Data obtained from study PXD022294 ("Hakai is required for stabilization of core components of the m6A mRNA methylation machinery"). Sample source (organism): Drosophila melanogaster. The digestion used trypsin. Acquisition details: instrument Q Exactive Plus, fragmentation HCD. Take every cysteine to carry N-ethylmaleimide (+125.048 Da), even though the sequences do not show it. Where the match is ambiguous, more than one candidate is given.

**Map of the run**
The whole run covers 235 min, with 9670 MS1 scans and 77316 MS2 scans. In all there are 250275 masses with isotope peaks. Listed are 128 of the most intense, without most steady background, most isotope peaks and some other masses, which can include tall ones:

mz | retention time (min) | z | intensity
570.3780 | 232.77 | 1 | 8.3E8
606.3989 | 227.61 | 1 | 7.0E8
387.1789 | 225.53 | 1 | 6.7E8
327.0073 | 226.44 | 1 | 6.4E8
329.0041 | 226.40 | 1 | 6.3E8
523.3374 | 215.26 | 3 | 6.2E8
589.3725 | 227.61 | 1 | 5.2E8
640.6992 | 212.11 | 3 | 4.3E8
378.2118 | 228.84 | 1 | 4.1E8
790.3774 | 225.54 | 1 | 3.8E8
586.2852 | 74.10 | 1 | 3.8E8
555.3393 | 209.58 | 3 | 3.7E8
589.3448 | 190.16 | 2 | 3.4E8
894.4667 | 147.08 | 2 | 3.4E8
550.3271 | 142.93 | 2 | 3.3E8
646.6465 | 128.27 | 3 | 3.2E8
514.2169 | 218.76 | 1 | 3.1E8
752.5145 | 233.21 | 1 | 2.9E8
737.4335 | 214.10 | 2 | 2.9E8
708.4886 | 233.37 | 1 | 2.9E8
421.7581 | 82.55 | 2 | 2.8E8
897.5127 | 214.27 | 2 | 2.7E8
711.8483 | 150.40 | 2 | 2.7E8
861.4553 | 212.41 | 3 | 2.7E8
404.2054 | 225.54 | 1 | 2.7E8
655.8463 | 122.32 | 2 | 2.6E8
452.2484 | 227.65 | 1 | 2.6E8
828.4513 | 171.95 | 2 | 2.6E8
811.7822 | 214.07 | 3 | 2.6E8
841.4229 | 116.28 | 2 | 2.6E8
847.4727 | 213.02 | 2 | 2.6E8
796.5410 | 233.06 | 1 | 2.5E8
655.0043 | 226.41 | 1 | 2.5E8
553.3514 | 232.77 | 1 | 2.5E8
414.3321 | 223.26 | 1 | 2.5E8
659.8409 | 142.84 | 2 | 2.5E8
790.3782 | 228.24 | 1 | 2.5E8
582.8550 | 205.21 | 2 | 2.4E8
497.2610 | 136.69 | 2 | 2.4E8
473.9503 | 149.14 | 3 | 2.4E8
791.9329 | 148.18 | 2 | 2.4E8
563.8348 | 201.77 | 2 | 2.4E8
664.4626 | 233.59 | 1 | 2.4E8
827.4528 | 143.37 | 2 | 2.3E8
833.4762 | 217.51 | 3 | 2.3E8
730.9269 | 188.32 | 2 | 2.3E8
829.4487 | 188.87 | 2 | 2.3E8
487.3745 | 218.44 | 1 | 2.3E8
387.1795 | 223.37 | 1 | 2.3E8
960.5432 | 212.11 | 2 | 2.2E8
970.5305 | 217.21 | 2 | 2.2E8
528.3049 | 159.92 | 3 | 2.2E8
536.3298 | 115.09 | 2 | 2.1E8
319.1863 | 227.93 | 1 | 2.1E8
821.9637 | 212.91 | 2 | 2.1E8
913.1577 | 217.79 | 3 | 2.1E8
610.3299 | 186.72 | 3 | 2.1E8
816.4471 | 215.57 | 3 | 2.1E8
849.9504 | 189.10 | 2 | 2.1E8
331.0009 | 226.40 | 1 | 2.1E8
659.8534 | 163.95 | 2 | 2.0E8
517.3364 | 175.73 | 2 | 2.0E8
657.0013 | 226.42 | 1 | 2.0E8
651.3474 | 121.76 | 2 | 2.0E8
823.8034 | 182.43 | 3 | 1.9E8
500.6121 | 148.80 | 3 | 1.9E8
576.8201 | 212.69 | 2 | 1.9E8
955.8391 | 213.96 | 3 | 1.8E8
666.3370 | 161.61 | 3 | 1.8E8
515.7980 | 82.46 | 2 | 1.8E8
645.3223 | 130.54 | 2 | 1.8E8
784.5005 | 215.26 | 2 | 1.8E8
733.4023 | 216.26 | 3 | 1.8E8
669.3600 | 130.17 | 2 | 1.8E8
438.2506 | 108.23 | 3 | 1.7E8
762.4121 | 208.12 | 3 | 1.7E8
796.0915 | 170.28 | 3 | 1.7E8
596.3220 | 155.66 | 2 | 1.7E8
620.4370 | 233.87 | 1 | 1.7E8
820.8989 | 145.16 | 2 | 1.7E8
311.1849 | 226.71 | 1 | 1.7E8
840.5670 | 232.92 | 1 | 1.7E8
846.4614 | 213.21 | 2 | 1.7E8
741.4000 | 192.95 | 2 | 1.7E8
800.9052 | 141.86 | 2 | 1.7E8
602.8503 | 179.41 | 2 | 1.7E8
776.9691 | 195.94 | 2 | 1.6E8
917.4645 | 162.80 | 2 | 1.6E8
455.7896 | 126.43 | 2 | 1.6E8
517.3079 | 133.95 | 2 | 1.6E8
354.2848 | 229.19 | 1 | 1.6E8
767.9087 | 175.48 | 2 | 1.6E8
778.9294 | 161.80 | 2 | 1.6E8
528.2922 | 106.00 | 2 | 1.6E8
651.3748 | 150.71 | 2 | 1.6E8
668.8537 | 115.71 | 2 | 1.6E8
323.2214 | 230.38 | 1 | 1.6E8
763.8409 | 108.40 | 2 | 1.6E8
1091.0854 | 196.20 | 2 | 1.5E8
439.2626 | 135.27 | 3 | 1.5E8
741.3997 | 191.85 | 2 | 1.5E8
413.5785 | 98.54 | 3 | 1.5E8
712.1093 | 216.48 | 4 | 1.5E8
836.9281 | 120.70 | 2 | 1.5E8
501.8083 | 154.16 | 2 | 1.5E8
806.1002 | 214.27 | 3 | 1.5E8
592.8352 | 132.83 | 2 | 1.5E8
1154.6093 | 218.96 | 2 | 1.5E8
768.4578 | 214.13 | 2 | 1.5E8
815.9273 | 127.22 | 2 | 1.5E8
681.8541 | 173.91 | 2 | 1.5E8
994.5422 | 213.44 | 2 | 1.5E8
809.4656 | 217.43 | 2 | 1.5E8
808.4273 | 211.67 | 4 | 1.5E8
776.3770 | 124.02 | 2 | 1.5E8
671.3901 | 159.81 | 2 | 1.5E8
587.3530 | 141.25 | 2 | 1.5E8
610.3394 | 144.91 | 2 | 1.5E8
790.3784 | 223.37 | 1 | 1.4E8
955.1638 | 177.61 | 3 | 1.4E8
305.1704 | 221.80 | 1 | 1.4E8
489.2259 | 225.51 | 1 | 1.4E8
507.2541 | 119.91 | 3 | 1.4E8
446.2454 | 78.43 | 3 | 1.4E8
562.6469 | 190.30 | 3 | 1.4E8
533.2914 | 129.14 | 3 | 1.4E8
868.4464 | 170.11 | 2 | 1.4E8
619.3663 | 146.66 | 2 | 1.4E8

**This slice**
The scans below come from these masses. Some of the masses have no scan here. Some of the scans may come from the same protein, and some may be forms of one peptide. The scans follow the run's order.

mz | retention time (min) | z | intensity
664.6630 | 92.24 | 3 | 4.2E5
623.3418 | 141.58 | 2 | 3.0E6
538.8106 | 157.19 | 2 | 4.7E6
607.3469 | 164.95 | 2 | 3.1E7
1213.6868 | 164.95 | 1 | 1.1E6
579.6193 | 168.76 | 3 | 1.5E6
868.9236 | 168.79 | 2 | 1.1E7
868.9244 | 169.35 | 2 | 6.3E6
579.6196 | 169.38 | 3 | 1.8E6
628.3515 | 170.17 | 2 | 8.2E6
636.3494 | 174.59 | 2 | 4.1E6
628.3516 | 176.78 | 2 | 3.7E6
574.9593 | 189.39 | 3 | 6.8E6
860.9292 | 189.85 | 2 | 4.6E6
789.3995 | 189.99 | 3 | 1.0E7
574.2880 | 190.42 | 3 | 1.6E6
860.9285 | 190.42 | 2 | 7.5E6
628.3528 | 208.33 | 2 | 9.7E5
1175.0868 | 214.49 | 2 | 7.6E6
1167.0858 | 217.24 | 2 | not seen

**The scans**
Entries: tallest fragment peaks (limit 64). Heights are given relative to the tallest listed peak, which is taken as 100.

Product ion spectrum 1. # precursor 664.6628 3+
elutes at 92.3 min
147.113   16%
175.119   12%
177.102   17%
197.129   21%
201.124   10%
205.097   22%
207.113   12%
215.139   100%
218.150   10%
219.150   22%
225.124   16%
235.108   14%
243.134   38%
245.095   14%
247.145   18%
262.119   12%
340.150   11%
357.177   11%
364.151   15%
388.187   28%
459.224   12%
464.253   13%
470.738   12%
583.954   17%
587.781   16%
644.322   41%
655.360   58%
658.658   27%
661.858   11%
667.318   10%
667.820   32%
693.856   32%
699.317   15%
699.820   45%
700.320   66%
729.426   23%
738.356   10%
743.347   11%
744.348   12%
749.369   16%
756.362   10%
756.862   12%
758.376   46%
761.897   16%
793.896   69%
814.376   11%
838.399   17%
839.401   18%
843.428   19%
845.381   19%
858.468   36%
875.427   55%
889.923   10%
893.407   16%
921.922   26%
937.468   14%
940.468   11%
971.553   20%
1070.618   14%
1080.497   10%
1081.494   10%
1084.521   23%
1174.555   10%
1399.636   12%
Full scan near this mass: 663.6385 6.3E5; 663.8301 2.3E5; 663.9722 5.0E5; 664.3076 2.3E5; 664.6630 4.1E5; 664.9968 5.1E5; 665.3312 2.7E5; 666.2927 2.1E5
Match: Q(+0.98)LYAEVISNKHEDVM(+15.99)AK (good, 90%)
Peak annotations:
147.113: y1
201.124: y2-NH3
207.113: int YA-CO
215.139: a2
218.150: y2
225.124: b2-H2O
235.108: int YA
243.134: b2
364.151: int YAE
388.187: b3-H2O
459.224: b4-H2O
464.253: y4
583.954: y15^3
587.781: y10^2
644.322: y11^2
658.658: prec-H2O^3
661.858: y12-CH4SO^2
693.856: y12^2
749.369: y13-H2O^2
758.376: y13^2
761.897: y14-CH4SO^2
793.896: y14^2
843.428: y15-CH4SO^2
845.381: y7
875.427: y15^2
1174.555: y10

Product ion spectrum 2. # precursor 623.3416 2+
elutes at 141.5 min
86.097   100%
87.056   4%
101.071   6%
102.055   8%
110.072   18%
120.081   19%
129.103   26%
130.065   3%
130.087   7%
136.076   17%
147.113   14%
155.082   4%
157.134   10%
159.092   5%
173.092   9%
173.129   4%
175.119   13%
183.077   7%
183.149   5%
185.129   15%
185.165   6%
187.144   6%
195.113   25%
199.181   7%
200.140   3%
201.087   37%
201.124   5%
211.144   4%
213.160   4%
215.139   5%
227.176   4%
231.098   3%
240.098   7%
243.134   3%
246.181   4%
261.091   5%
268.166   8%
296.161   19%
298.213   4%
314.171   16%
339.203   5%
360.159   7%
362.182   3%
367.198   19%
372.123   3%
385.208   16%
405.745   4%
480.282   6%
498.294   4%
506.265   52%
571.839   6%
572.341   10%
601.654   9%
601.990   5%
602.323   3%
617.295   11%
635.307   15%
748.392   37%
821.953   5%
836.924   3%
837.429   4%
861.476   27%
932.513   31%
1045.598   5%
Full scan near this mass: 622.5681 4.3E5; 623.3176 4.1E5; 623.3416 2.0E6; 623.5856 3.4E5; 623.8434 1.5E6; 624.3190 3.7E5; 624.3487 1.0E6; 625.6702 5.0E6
Match: EAIALLEPM(+31.99)VK (good, 90%)
Peak annotations:
86.097: immonium L/I
102.055: a1
129.103: y1-H2O
130.087: y1-NH3
147.113: y1
157.134: int AI-CO
173.092: a2
183.077: b2-H2O
185.129: int AI
199.181: int LL-CO
201.087: b2
215.139: int LE-CO
227.176: int LL
243.134: int LE
246.181: y2
261.091: int PM(+31.99)
296.161: b3-H2O
298.213: int IAL
314.171: b3
360.159: int PM(+31.99)V
367.198: b4-H2O
385.208: b4
480.282: b5-H2O
498.294: b5
506.265: y4
617.295: y5-H2O
635.307: y5
748.392: y6
861.476: y7
932.513: y8
1045.598: y9

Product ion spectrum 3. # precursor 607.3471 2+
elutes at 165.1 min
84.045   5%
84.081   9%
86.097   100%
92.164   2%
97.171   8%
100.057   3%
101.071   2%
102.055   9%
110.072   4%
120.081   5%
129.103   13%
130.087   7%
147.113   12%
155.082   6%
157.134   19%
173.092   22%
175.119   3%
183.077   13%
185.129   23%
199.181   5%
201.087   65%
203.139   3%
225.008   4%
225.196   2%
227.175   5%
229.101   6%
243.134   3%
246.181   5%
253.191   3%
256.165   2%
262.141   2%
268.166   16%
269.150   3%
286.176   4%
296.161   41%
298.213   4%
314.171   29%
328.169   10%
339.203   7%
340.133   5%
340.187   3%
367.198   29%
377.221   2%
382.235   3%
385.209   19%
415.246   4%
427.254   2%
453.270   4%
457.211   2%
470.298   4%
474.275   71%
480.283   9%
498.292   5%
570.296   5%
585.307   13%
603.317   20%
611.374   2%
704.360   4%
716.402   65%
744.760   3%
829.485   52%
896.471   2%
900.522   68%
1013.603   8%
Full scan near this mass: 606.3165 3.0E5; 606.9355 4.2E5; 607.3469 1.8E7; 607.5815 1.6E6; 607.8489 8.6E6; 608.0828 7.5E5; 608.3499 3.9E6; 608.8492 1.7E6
Against scan 2, the neutral mass is about 31.99 Da lighter. Shared peaks include that scan's b2, b3, b4, b5, y1 and y2. Moved by the same mass: that scan's y4 to 474.275, y5 to 603.317, y6 to 716.402, y7 to 829.485, y8 to 900.522.
Match: EAIALLEPMVK (firm, 99%)
Peak annotations:
84.045: immonium E-H2O
84.081: immonium K-NH3
86.097: immonium L/I
102.055: a1
129.103: y1-H2O
130.087: y1-NH3
147.113: y1
157.134: int AI-CO
173.092: a2
183.077: b2-H2O
185.129: int AI
199.181: int LL-CO
201.087: b2
227.175: int LL
229.101: int PM
243.134: int LE
246.181: y2
256.165: int AIA
286.176: a3
296.161: b3-H2O
298.213: int IAL
314.171: b3
328.169: int PMV
340.187: int LEP
367.198: b4-H2O
377.221: y3
385.209: b4
415.246: y7^2
427.254: int ALLE
453.270: int LLEP
457.211: int EPMV
470.298: a5
474.275: y4
480.283: b5-H2O
498.292: b5
585.307: y5-H2O
603.317: y5
611.374: b6
716.402: y6
829.485: y7
900.522: y8
1013.603: y9

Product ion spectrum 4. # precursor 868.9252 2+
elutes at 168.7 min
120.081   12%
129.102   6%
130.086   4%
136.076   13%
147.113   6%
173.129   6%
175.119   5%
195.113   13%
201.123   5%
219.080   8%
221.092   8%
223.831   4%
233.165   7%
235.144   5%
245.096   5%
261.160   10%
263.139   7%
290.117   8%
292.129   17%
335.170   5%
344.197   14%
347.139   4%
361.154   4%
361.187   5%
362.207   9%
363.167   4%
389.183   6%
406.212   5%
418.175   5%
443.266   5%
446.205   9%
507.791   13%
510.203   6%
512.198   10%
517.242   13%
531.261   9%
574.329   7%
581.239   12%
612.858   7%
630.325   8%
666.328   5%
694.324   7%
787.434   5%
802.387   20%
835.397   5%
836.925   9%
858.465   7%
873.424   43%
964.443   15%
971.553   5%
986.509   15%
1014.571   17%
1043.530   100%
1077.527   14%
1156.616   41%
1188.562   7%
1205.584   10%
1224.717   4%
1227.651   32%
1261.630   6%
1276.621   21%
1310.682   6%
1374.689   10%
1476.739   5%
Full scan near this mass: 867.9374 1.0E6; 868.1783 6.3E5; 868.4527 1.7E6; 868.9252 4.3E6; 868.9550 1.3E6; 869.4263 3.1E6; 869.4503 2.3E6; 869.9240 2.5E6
Match: YGAAM(+15.99)ALGIACAGTGLR (firm, 99%)
Peak annotations:
136.076: immonium Y
175.119: y1
219.080: int AM(+15.99)
221.092: b2
290.117: int AAM(+15.99)
292.129: b3
335.170: a4
347.139: int GAAM(+15.99)
361.154: int AAM(+15.99)A
363.167: b4
389.183: int M(+15.99)ALG
446.205: b5-CH4SO
510.203: b5
517.242: b6-CH4SO
574.329: y6
581.239: b6
630.325: b7-CH4SO
666.328: a7
694.324: b7
802.387: y7
836.925: prec-CH4SO^2
873.424: y8
986.509: y9
1043.530: y10
1156.616: y11
1227.651: y12
1310.682: y13-CH4SO
1374.689: y13

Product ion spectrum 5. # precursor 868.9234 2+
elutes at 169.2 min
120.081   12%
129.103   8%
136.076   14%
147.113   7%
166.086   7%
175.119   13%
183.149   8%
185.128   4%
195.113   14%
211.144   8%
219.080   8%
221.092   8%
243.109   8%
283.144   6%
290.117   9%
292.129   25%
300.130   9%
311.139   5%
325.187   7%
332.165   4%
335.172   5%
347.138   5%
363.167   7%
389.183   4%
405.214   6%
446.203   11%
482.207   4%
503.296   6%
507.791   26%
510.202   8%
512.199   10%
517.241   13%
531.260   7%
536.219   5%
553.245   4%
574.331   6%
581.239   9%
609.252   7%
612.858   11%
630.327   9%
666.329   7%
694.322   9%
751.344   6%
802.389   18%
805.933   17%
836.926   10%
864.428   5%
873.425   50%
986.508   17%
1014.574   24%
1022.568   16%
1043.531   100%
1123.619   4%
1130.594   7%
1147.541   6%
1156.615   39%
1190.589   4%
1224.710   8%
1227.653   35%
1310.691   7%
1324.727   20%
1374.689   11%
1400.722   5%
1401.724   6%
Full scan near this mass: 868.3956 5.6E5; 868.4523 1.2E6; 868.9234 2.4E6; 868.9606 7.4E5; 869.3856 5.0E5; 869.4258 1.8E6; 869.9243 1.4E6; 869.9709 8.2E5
Same precursor as scan 4. The peaks in common include that scan's y6, y7, y8, y9, y10, y11, y12 and y13.
Match: YGAAM(+15.99)ALGIACAGTGLR (firm, 99%)
Peak annotations:
136.076: immonium Y
175.119: y1
185.128: int AL
219.080: int AM(+15.99)
221.092: b2
290.117: int AAM(+15.99)
292.129: b3
332.165: int M(+15.99)AL
335.172: a4
347.138: int GAAM(+15.99)
363.167: b4
389.183: int M(+15.99)ALG
446.203: b5-CH4SO
482.207: a5
503.296: y5
510.202: b5
517.241: b6-CH4SO
553.245: a6
574.331: y6
581.239: b6
630.327: b7-CH4SO
666.329: a7
694.322: b7
751.344: b8
802.389: y7
836.926: prec-CH4SO^2
864.428: b9
873.425: y8
986.508: y9
1043.531: y10
1156.615: y11
1227.653: y12
1310.691: y13-CH4SO
1374.689: y13

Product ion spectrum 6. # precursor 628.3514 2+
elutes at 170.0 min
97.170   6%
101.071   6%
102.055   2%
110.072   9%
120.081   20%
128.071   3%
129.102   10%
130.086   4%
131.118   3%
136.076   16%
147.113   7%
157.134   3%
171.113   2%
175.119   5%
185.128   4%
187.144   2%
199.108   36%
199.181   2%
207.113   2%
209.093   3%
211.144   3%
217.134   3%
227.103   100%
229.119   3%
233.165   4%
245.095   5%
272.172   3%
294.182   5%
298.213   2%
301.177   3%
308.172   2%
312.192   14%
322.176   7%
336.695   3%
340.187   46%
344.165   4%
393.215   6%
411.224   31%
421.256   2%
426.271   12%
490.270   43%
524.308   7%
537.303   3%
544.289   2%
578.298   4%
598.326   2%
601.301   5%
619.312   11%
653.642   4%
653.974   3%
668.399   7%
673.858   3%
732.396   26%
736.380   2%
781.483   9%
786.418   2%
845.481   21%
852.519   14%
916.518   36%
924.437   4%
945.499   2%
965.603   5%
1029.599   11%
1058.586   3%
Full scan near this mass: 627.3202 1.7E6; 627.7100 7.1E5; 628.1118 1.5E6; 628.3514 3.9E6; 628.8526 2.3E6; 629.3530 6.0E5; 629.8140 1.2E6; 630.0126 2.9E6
Match: (+26.02)-EAIALLEPM(+15.99)VK (good, 90%)
Peak annotations:
102.055: immonium E
128.071: a1
129.102: y1-H2O
130.086: y1-NH3
147.113: y1
157.134: int AI-CO
185.128: int AI
199.108: a2
209.093: b2-H2O
227.103: b2
245.095: int PM(+15.99)
298.213: int IAL
312.192: a3
322.176: b3-H2O
340.187: b3
344.165: int PM(+15.99)V
393.215: y3
411.224: b4
426.271: y4-CH4SO
490.270: y4
524.308: b5
601.301: y5-H2O
619.312: y5
668.399: y6-CH4SO
732.396: y6
781.483: y7-CH4SO
845.481: y7
852.519: y8-CH4SO
916.518: y8
965.603: y9-CH4SO
1029.599: y9

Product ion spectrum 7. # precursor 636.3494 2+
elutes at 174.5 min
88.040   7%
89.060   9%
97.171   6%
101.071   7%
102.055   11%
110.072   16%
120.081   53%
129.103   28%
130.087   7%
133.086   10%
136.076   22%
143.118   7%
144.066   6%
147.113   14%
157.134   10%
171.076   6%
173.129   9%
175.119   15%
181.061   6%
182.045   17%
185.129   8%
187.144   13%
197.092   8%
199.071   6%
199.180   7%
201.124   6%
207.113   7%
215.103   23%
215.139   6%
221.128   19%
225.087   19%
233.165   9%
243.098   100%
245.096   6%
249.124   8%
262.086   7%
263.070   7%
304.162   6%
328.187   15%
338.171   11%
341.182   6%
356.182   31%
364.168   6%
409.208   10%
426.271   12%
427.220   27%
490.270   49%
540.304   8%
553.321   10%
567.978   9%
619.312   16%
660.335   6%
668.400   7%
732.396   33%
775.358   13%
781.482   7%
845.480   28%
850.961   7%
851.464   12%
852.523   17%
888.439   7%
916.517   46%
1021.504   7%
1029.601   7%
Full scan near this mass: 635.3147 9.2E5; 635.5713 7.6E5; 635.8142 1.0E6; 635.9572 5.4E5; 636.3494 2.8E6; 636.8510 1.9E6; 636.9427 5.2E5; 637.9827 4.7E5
Against scan 6, the neutral mass is about 16.00 Da heavier. Shared peaks include that scan's y1, y4, y5, y6, y7, y8 and y9. Shifted by that mass: scan 6's b2 to 243.098, b3 to 356.182, b4 to 427.220, b5 to 540.304.
Match: (+42.01)-EAIALLEPM(+15.99)VK (fair, 80%)
Peak annotations:
102.055: immonium E
129.103: y1-H2O
130.087: y1-NH3
144.066: a1
147.113: y1
157.134: int AI-CO
185.129: int AI
215.103: a2
225.087: b2-H2O
243.098: b2
245.096: int PM(+15.99)
328.187: a3
338.171: b3-H2O
356.182: b3
409.208: b4-H2O
426.271: y4-CH4SO
427.220: b4
490.270: y4
540.304: b5
619.312: y5
668.400: y6-CH4SO
732.396: y6
781.482: y7-CH4SO
845.480: y7
852.523: y8-CH4SO
916.517: y8
1029.601: y9

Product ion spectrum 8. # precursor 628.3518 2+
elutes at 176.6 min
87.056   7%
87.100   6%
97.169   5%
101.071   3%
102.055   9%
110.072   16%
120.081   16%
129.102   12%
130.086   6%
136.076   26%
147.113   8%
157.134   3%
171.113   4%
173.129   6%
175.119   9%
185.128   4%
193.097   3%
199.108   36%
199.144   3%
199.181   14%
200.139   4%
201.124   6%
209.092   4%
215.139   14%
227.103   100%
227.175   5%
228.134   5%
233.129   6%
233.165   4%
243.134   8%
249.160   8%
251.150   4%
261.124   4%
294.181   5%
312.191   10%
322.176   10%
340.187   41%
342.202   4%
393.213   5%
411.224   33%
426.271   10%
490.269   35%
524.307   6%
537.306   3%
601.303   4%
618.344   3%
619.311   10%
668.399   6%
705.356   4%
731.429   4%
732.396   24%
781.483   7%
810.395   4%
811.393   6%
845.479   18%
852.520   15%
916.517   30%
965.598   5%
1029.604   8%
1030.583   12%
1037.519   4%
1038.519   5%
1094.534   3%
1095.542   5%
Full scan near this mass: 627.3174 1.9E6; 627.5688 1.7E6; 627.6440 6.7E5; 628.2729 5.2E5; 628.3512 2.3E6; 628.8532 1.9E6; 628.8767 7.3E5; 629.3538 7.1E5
Same precursor as scan 6, but 7 min later. The peaks in common include that scan's y1, y3, y4, y5, y6, y7, y8 and y9.
Match: (+26.02)-EAIALLEPM(+15.99)VK (good, 90%)
Peak annotations:
102.055: immonium E
129.102: y1-H2O
130.086: y1-NH3
147.113: y1
157.134: int AI-CO
185.128: int AI
199.108: a2
199.181: int LL-CO
209.092: b2-H2O
215.139: int LE-CO
227.103: b2
227.175: int LL
243.134: int LE
312.191: a3
322.176: b3-H2O
340.187: b3
393.213: y3
411.224: b4
426.271: y4-CH4SO
490.269: y4
524.307: b5
601.303: y5-H2O
619.311: y5
668.399: y6-CH4SO
732.396: y6
781.483: y7-CH4SO
845.479: y7
852.520: y8-CH4SO
916.517: y8
965.598: y9-CH4SO
1029.604: y9

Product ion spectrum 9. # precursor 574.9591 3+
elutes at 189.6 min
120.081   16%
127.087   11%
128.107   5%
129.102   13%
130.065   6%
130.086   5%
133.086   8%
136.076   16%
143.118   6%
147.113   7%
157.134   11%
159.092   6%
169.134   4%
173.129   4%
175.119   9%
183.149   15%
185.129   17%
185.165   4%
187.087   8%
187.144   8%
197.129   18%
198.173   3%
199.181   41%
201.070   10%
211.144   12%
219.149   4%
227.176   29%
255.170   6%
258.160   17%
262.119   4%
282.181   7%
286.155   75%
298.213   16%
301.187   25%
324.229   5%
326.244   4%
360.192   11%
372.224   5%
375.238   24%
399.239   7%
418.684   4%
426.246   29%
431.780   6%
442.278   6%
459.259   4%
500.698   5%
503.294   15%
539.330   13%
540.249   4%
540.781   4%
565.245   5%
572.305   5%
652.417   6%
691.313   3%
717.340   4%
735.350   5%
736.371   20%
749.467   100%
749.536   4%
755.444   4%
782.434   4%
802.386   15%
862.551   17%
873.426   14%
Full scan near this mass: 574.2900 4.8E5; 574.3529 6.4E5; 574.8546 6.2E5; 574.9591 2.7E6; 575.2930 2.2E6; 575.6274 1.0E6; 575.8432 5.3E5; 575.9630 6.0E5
Match: YGAAMALGIACAGTGLR at M+2 (fair, 80%)
Peak annotations:
136.076: immonium Y
175.119: y1
503.294: y5
565.245: b6
717.340: b8-H2O
735.350: b8
802.386: y7
873.426: y8

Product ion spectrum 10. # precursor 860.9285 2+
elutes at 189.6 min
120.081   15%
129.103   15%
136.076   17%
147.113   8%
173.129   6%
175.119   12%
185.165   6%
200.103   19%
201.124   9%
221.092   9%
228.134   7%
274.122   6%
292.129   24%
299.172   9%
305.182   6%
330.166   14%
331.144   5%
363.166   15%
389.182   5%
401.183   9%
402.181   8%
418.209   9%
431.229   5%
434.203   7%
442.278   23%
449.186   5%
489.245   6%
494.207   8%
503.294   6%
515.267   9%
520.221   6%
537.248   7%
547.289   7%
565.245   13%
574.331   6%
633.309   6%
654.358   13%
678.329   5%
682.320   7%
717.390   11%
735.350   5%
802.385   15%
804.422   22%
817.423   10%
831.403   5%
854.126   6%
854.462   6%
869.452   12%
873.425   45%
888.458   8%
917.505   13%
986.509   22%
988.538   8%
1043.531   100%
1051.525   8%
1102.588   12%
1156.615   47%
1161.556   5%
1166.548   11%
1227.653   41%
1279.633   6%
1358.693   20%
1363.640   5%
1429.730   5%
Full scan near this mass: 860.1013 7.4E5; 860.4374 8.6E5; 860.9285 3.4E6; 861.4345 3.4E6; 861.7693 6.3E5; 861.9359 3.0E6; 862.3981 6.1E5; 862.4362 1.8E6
Against scan 5, this peptide measures about 15.99 Da lighter. The peaks in common include scan 5's y5, y6, y7, y8, y9, y10, y11 and y12. Shifted by that mass: that scan's b5 to 494.207, b6 to 565.245, b7 to 678.329, b8 to 735.350, y13 to 1358.693.
Match: YGAAMALGIACAGTGLR (firm, 99%)
Peak annotations:
136.076: immonium Y
175.119: y1
200.103: int GAA
221.092: b2
274.122: b3-H2O
292.129: b3
331.144: int GAAM
363.166: b4
494.207: b5
503.294: y5
537.248: a6
565.245: b6
574.331: y6
678.329: b7
735.350: b8
802.385: y7
873.425: y8
986.509: y9
1043.531: y10
1156.615: y11
1227.653: y12
1358.693: y13
1429.730: y14

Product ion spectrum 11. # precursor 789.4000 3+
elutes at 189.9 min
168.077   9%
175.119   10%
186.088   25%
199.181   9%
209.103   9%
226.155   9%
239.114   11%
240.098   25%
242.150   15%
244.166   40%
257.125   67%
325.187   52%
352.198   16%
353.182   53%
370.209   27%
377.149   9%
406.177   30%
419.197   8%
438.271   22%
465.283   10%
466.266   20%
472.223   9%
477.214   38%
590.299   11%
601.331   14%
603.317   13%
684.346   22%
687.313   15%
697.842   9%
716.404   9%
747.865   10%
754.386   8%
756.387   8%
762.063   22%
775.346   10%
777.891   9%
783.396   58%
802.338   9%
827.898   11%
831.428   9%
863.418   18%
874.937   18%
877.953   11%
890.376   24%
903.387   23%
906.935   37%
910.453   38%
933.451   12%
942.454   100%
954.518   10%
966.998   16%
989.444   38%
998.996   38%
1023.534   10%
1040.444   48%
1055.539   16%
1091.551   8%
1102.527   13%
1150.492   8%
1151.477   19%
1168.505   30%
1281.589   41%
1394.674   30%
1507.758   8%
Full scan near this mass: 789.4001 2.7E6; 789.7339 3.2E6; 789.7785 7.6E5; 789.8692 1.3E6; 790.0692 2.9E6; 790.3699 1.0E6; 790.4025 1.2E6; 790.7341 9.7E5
Match: QGALIASAM(+15.99)ILIQHTDQSCPK (firm, 99%)
Peak annotations:
168.077: b2-H2O
186.088: b2
226.155: y2-H2O
239.114: b3-H2O
240.098: b3-NH3
242.150: int IQ
244.166: y2
257.125: b3
352.198: b4-H2O
353.182: b4-NH3
370.209: b4
377.149: int ASAM(+15.99)
419.197: int SAM(+15.99)I
465.283: b5-H2O
466.266: b5-NH3
472.223: y3
687.313: y5
697.842: y11^2
754.386: y12^2
783.396: prec-H2O^3
802.338: y6
827.898: y13^2
863.418: y14^2
874.937: y15-CH4SO^2
903.387: y7
906.935: y15^2
910.453: y16-CH4SO^2
933.451: y16-H2O^2
942.454: y16^2
966.998: y17-CH4SO^2
998.996: y17^2
1023.534: y18-CH4SO^2
1040.444: y8
1055.539: y18^2
1150.492: y9-H2O
1151.477: y9-NH3
1168.505: y9
1281.589: y10
1394.674: y11
1507.758: y12

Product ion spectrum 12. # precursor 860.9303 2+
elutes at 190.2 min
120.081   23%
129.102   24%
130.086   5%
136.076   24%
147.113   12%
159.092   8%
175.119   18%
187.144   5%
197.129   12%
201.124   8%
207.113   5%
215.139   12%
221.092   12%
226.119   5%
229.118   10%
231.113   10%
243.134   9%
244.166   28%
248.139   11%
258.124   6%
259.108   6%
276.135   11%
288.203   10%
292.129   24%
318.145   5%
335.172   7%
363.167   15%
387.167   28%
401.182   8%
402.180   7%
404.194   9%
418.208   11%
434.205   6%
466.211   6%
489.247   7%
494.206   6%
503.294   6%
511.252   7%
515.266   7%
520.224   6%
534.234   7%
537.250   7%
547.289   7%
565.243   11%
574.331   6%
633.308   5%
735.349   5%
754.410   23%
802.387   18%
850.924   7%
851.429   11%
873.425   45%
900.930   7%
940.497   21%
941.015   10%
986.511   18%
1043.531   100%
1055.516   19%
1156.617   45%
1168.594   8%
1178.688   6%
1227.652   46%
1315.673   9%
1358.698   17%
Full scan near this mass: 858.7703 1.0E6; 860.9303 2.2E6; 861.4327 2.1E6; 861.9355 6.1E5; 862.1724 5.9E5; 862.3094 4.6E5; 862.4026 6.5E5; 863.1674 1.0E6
The same precursor as scan 10. The peaks in common include scan 10's y6, y7, y8, y9, y10, y11, y12 and y13.
Match: YGAAMALGIACAGTGLR (firm, 99%)
Peak annotations:
136.076: immonium Y
175.119: y1
221.092: b2
288.203: y2
292.129: b3
335.172: a4
363.167: b4
466.211: a5
494.206: b5
503.294: y5
537.250: a6
565.243: b6
574.331: y6
735.349: b8
802.387: y7
873.425: y8
986.511: y9
1043.531: y10
1156.617: y11
1227.652: y12
1358.698: y13

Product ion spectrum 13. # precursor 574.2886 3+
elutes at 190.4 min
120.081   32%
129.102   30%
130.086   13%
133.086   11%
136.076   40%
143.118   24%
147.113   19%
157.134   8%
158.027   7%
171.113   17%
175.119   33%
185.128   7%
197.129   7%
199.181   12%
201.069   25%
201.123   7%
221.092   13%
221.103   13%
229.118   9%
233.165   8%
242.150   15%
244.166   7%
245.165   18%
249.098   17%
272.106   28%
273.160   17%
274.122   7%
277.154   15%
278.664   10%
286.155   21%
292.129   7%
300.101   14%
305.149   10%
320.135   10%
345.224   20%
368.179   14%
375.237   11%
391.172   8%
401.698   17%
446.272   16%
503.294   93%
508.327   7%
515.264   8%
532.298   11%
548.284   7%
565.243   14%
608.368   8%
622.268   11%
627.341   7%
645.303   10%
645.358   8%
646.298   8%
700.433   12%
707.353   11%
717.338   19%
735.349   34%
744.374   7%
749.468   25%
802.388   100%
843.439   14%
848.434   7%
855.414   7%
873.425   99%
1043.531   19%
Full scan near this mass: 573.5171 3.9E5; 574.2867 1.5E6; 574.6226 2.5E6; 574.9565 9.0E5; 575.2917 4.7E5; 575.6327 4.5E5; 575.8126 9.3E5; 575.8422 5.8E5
Same neutral mass as scan 10, at another charge. Shared peaks include scan 10's b3, b6, b8, y1, y5, y7, y8 and y10.
Match: YGAAMALGIACAGTGLR (firm, 99%)
Peak annotations:
136.076: immonium Y
143.118: int LG-CO
157.134: int AL-CO
171.113: int LG
175.119: y1
185.128: int AL
221.092: b2
242.150: int ALG
272.106: int AC-CO
274.122: int AAM
278.664: y6-H2O^2
292.129: b3
300.101: int AC
345.224: y3
401.698: y7^2
446.272: y4
503.294: y5
565.243: b6
707.353: a8
717.338: b8-H2O
735.349: b8
802.388: y7
848.434: b9
855.414: y8-H2O
873.425: y8
1043.531: y10

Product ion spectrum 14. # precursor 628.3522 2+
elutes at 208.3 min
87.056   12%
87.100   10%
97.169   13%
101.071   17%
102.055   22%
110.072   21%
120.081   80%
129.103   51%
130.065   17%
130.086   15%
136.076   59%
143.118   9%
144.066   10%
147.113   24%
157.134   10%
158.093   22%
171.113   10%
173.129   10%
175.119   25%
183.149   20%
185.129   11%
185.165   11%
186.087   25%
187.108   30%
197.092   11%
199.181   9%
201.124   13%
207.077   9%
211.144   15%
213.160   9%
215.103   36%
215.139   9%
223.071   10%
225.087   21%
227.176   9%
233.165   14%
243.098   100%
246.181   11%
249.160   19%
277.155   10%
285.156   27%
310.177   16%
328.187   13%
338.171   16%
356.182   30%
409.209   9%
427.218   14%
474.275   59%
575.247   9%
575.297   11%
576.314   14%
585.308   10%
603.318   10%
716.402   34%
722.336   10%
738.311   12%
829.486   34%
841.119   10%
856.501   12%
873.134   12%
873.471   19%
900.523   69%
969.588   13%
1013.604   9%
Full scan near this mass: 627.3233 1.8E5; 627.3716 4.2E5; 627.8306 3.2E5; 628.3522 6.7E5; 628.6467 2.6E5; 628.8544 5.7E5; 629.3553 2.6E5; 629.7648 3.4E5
Relative to scan 3, this peptide measures about 42.01 Da heavier. Shared peaks include that scan's y1, y2, y4, y5, y6, y7, y8 and y9. Shifted by that mass: that scan's b2 to 243.098, b3 to 356.182, b4 to 427.218.
Match: (+42.01)-EAIALLEPMVK (fair, 75%)
Peak annotations:
102.055: immonium E
129.103: y1-H2O
130.086: y1-NH3
144.066: a1
147.113: y1
215.103: a2
225.087: b2-H2O
243.098: b2
246.181: y2
328.187: a3
338.171: b3-H2O
356.182: b3
409.209: b4-H2O
427.218: b4
474.275: y4
585.308: y5-H2O
603.318: y5
716.402: y6
829.486: y7
900.523: y8
1013.604: y9

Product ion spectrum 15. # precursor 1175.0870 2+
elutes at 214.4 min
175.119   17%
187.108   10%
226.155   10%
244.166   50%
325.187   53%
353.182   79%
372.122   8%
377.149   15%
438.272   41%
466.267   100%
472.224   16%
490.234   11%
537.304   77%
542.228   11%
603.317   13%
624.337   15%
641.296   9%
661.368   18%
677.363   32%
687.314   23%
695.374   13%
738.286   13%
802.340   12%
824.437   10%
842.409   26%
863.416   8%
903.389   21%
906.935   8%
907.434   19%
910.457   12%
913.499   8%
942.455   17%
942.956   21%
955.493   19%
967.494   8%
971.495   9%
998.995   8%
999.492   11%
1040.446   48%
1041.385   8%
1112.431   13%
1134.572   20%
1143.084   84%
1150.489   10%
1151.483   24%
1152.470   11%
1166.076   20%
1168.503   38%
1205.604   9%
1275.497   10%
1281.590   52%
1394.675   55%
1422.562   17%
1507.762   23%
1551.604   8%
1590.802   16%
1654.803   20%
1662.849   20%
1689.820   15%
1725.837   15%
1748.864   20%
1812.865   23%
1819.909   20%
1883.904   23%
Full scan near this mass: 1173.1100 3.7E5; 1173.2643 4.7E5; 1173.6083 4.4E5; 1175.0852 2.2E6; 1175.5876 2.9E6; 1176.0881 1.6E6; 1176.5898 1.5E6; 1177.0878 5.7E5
Against scan 11, the neutral mass is about 17.02 Da lighter. Recurring here: that scan's y9, y10, y11, y12, y14^2, y15^2, y16^2 and y17^2. Moved by the same mass: that scan's b4 to 353.182.
Match: (-17.03)-QGALIASAM(+15.99)ILIQHTDQSCPK (firm, 99%)
Peak annotations:
226.155: y2-H2O
244.166: y2
325.187: a4
353.182: b4
377.149: int ASAM(+15.99)
438.272: a5
466.267: b5
472.224: y3
537.304: b6
542.228: y4-NH3
624.337: b7
641.296: y10^2
677.363: b8-H2O
687.314: y5
695.374: b8
802.340: y6
842.409: b9
863.416: y14^2
903.389: y7
906.935: y15^2
910.457: y16-CH4SO^2
942.455: y16^2
942.956: y16^2+i
955.493: b10
998.995: y17^2
999.492: y17^2+i
1040.446: y8
1143.084: prec-CH4SO^2
1150.489: y9-H2O
1151.483: y9-NH3
1166.076: prec-H2O^2
1168.503: y9
1281.590: y10
1394.675: y11
1507.762: y12
1590.802: y13-CH4SO
1654.803: y13
1662.849: b16
1725.837: y14
1748.864: y15-CH4SO
1812.865: y15
1819.909: y16-CH4SO
1883.904: y16

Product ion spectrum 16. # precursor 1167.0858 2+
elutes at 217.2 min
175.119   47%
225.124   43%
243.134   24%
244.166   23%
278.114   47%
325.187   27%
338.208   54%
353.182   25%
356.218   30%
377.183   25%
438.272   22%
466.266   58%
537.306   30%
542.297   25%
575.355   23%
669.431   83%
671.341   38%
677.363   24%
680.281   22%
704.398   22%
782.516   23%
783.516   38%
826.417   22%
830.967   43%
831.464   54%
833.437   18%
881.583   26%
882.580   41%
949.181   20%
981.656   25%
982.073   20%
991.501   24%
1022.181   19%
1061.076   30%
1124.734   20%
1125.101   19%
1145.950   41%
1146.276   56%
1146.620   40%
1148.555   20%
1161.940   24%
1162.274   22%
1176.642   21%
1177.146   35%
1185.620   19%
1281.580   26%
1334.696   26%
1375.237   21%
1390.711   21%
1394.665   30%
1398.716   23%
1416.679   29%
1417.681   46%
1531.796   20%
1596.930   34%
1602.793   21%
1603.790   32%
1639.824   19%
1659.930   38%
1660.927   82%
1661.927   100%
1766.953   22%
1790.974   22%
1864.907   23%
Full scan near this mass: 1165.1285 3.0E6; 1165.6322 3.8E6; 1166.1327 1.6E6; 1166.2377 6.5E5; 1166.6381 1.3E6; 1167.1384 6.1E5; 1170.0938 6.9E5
Against scan 15, the neutral mass is about 16.00 Da lighter. Shared peaks include scan 15's b4, b5, b6, y2, y10 and y11. Moved by the same mass: scan 15's b9 to 826.417.
Match: (-17.03)-QGALIASAMILIQHTDQSCPK (good, 90%)
Peak annotations:
244.166: y2
325.187: a4
353.182: b4
438.272: a5
466.266: b5
537.306: b6
677.363: b8-H2O
826.417: b9
1281.580: y10
1394.665: y11

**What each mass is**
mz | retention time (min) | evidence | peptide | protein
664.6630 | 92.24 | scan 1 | Q(+0.98)LYAEVISNKHEDVM(+15.99)AK | Rpn2
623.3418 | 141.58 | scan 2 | EAIALLEPM(+31.99)VK | Rpn2
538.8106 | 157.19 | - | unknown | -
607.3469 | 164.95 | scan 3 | EAIALLEPMVK | Rpn2
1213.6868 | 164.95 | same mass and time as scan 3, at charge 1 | EAIALLEPMVK | Rpn2
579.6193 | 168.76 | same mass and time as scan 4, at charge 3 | YGAAM(+15.99)ALGIACAGTGLR | Rpn2
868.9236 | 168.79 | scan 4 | YGAAM(+15.99)ALGIACAGTGLR | Rpn2
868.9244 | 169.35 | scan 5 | YGAAM(+15.99)ALGIACAGTGLR | Rpn2
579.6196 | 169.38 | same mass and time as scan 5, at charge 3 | YGAAM(+15.99)ALGIACAGTGLR | Rpn2
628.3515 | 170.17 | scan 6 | (+26.02)-EAIALLEPM(+15.99)VK | Rpn2
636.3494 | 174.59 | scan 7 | (+42.01)-EAIALLEPM(+15.99)VK (uncertain) | Rpn2, if the peptide is right
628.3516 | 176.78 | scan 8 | (+26.02)-EAIALLEPM(+15.99)VK | Rpn2
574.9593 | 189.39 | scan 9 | YGAAMALGIACAGTGLR at M+2 (uncertain) | Rpn2, if the peptide is right
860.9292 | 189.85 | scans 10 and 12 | YGAAMALGIACAGTGLR | Rpn2
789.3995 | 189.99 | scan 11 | QGALIASAM(+15.99)ILIQHTDQSCPK | Rpn2
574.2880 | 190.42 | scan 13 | YGAAMALGIACAGTGLR | Rpn2
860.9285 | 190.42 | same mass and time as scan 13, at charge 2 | YGAAMALGIACAGTGLR | Rpn2
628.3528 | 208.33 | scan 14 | (+42.01)-EAIALLEPMVK (uncertain) | Rpn2, if the peptide is right
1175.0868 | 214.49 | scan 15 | (-17.03)-QGALIASAM(+15.99)ILIQHTDQSCPK | Rpn2
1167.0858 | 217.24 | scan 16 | (-17.03)-QGALIASAMILIQHTDQSCPK | Rpn2

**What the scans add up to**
- Scans 1, 2, 3, 4, 5, 6, 8, 10, 11, 12, 13, 15 and 16: 4 peptides of 26S proteasome non-ATPase regulatory subunit 1 (Rpn2, Q9V3P6). These scans cover residues 665-692, 701-721 and 727-743 of its 1020 residues. Scans 7, 9 and 14 may belong here too.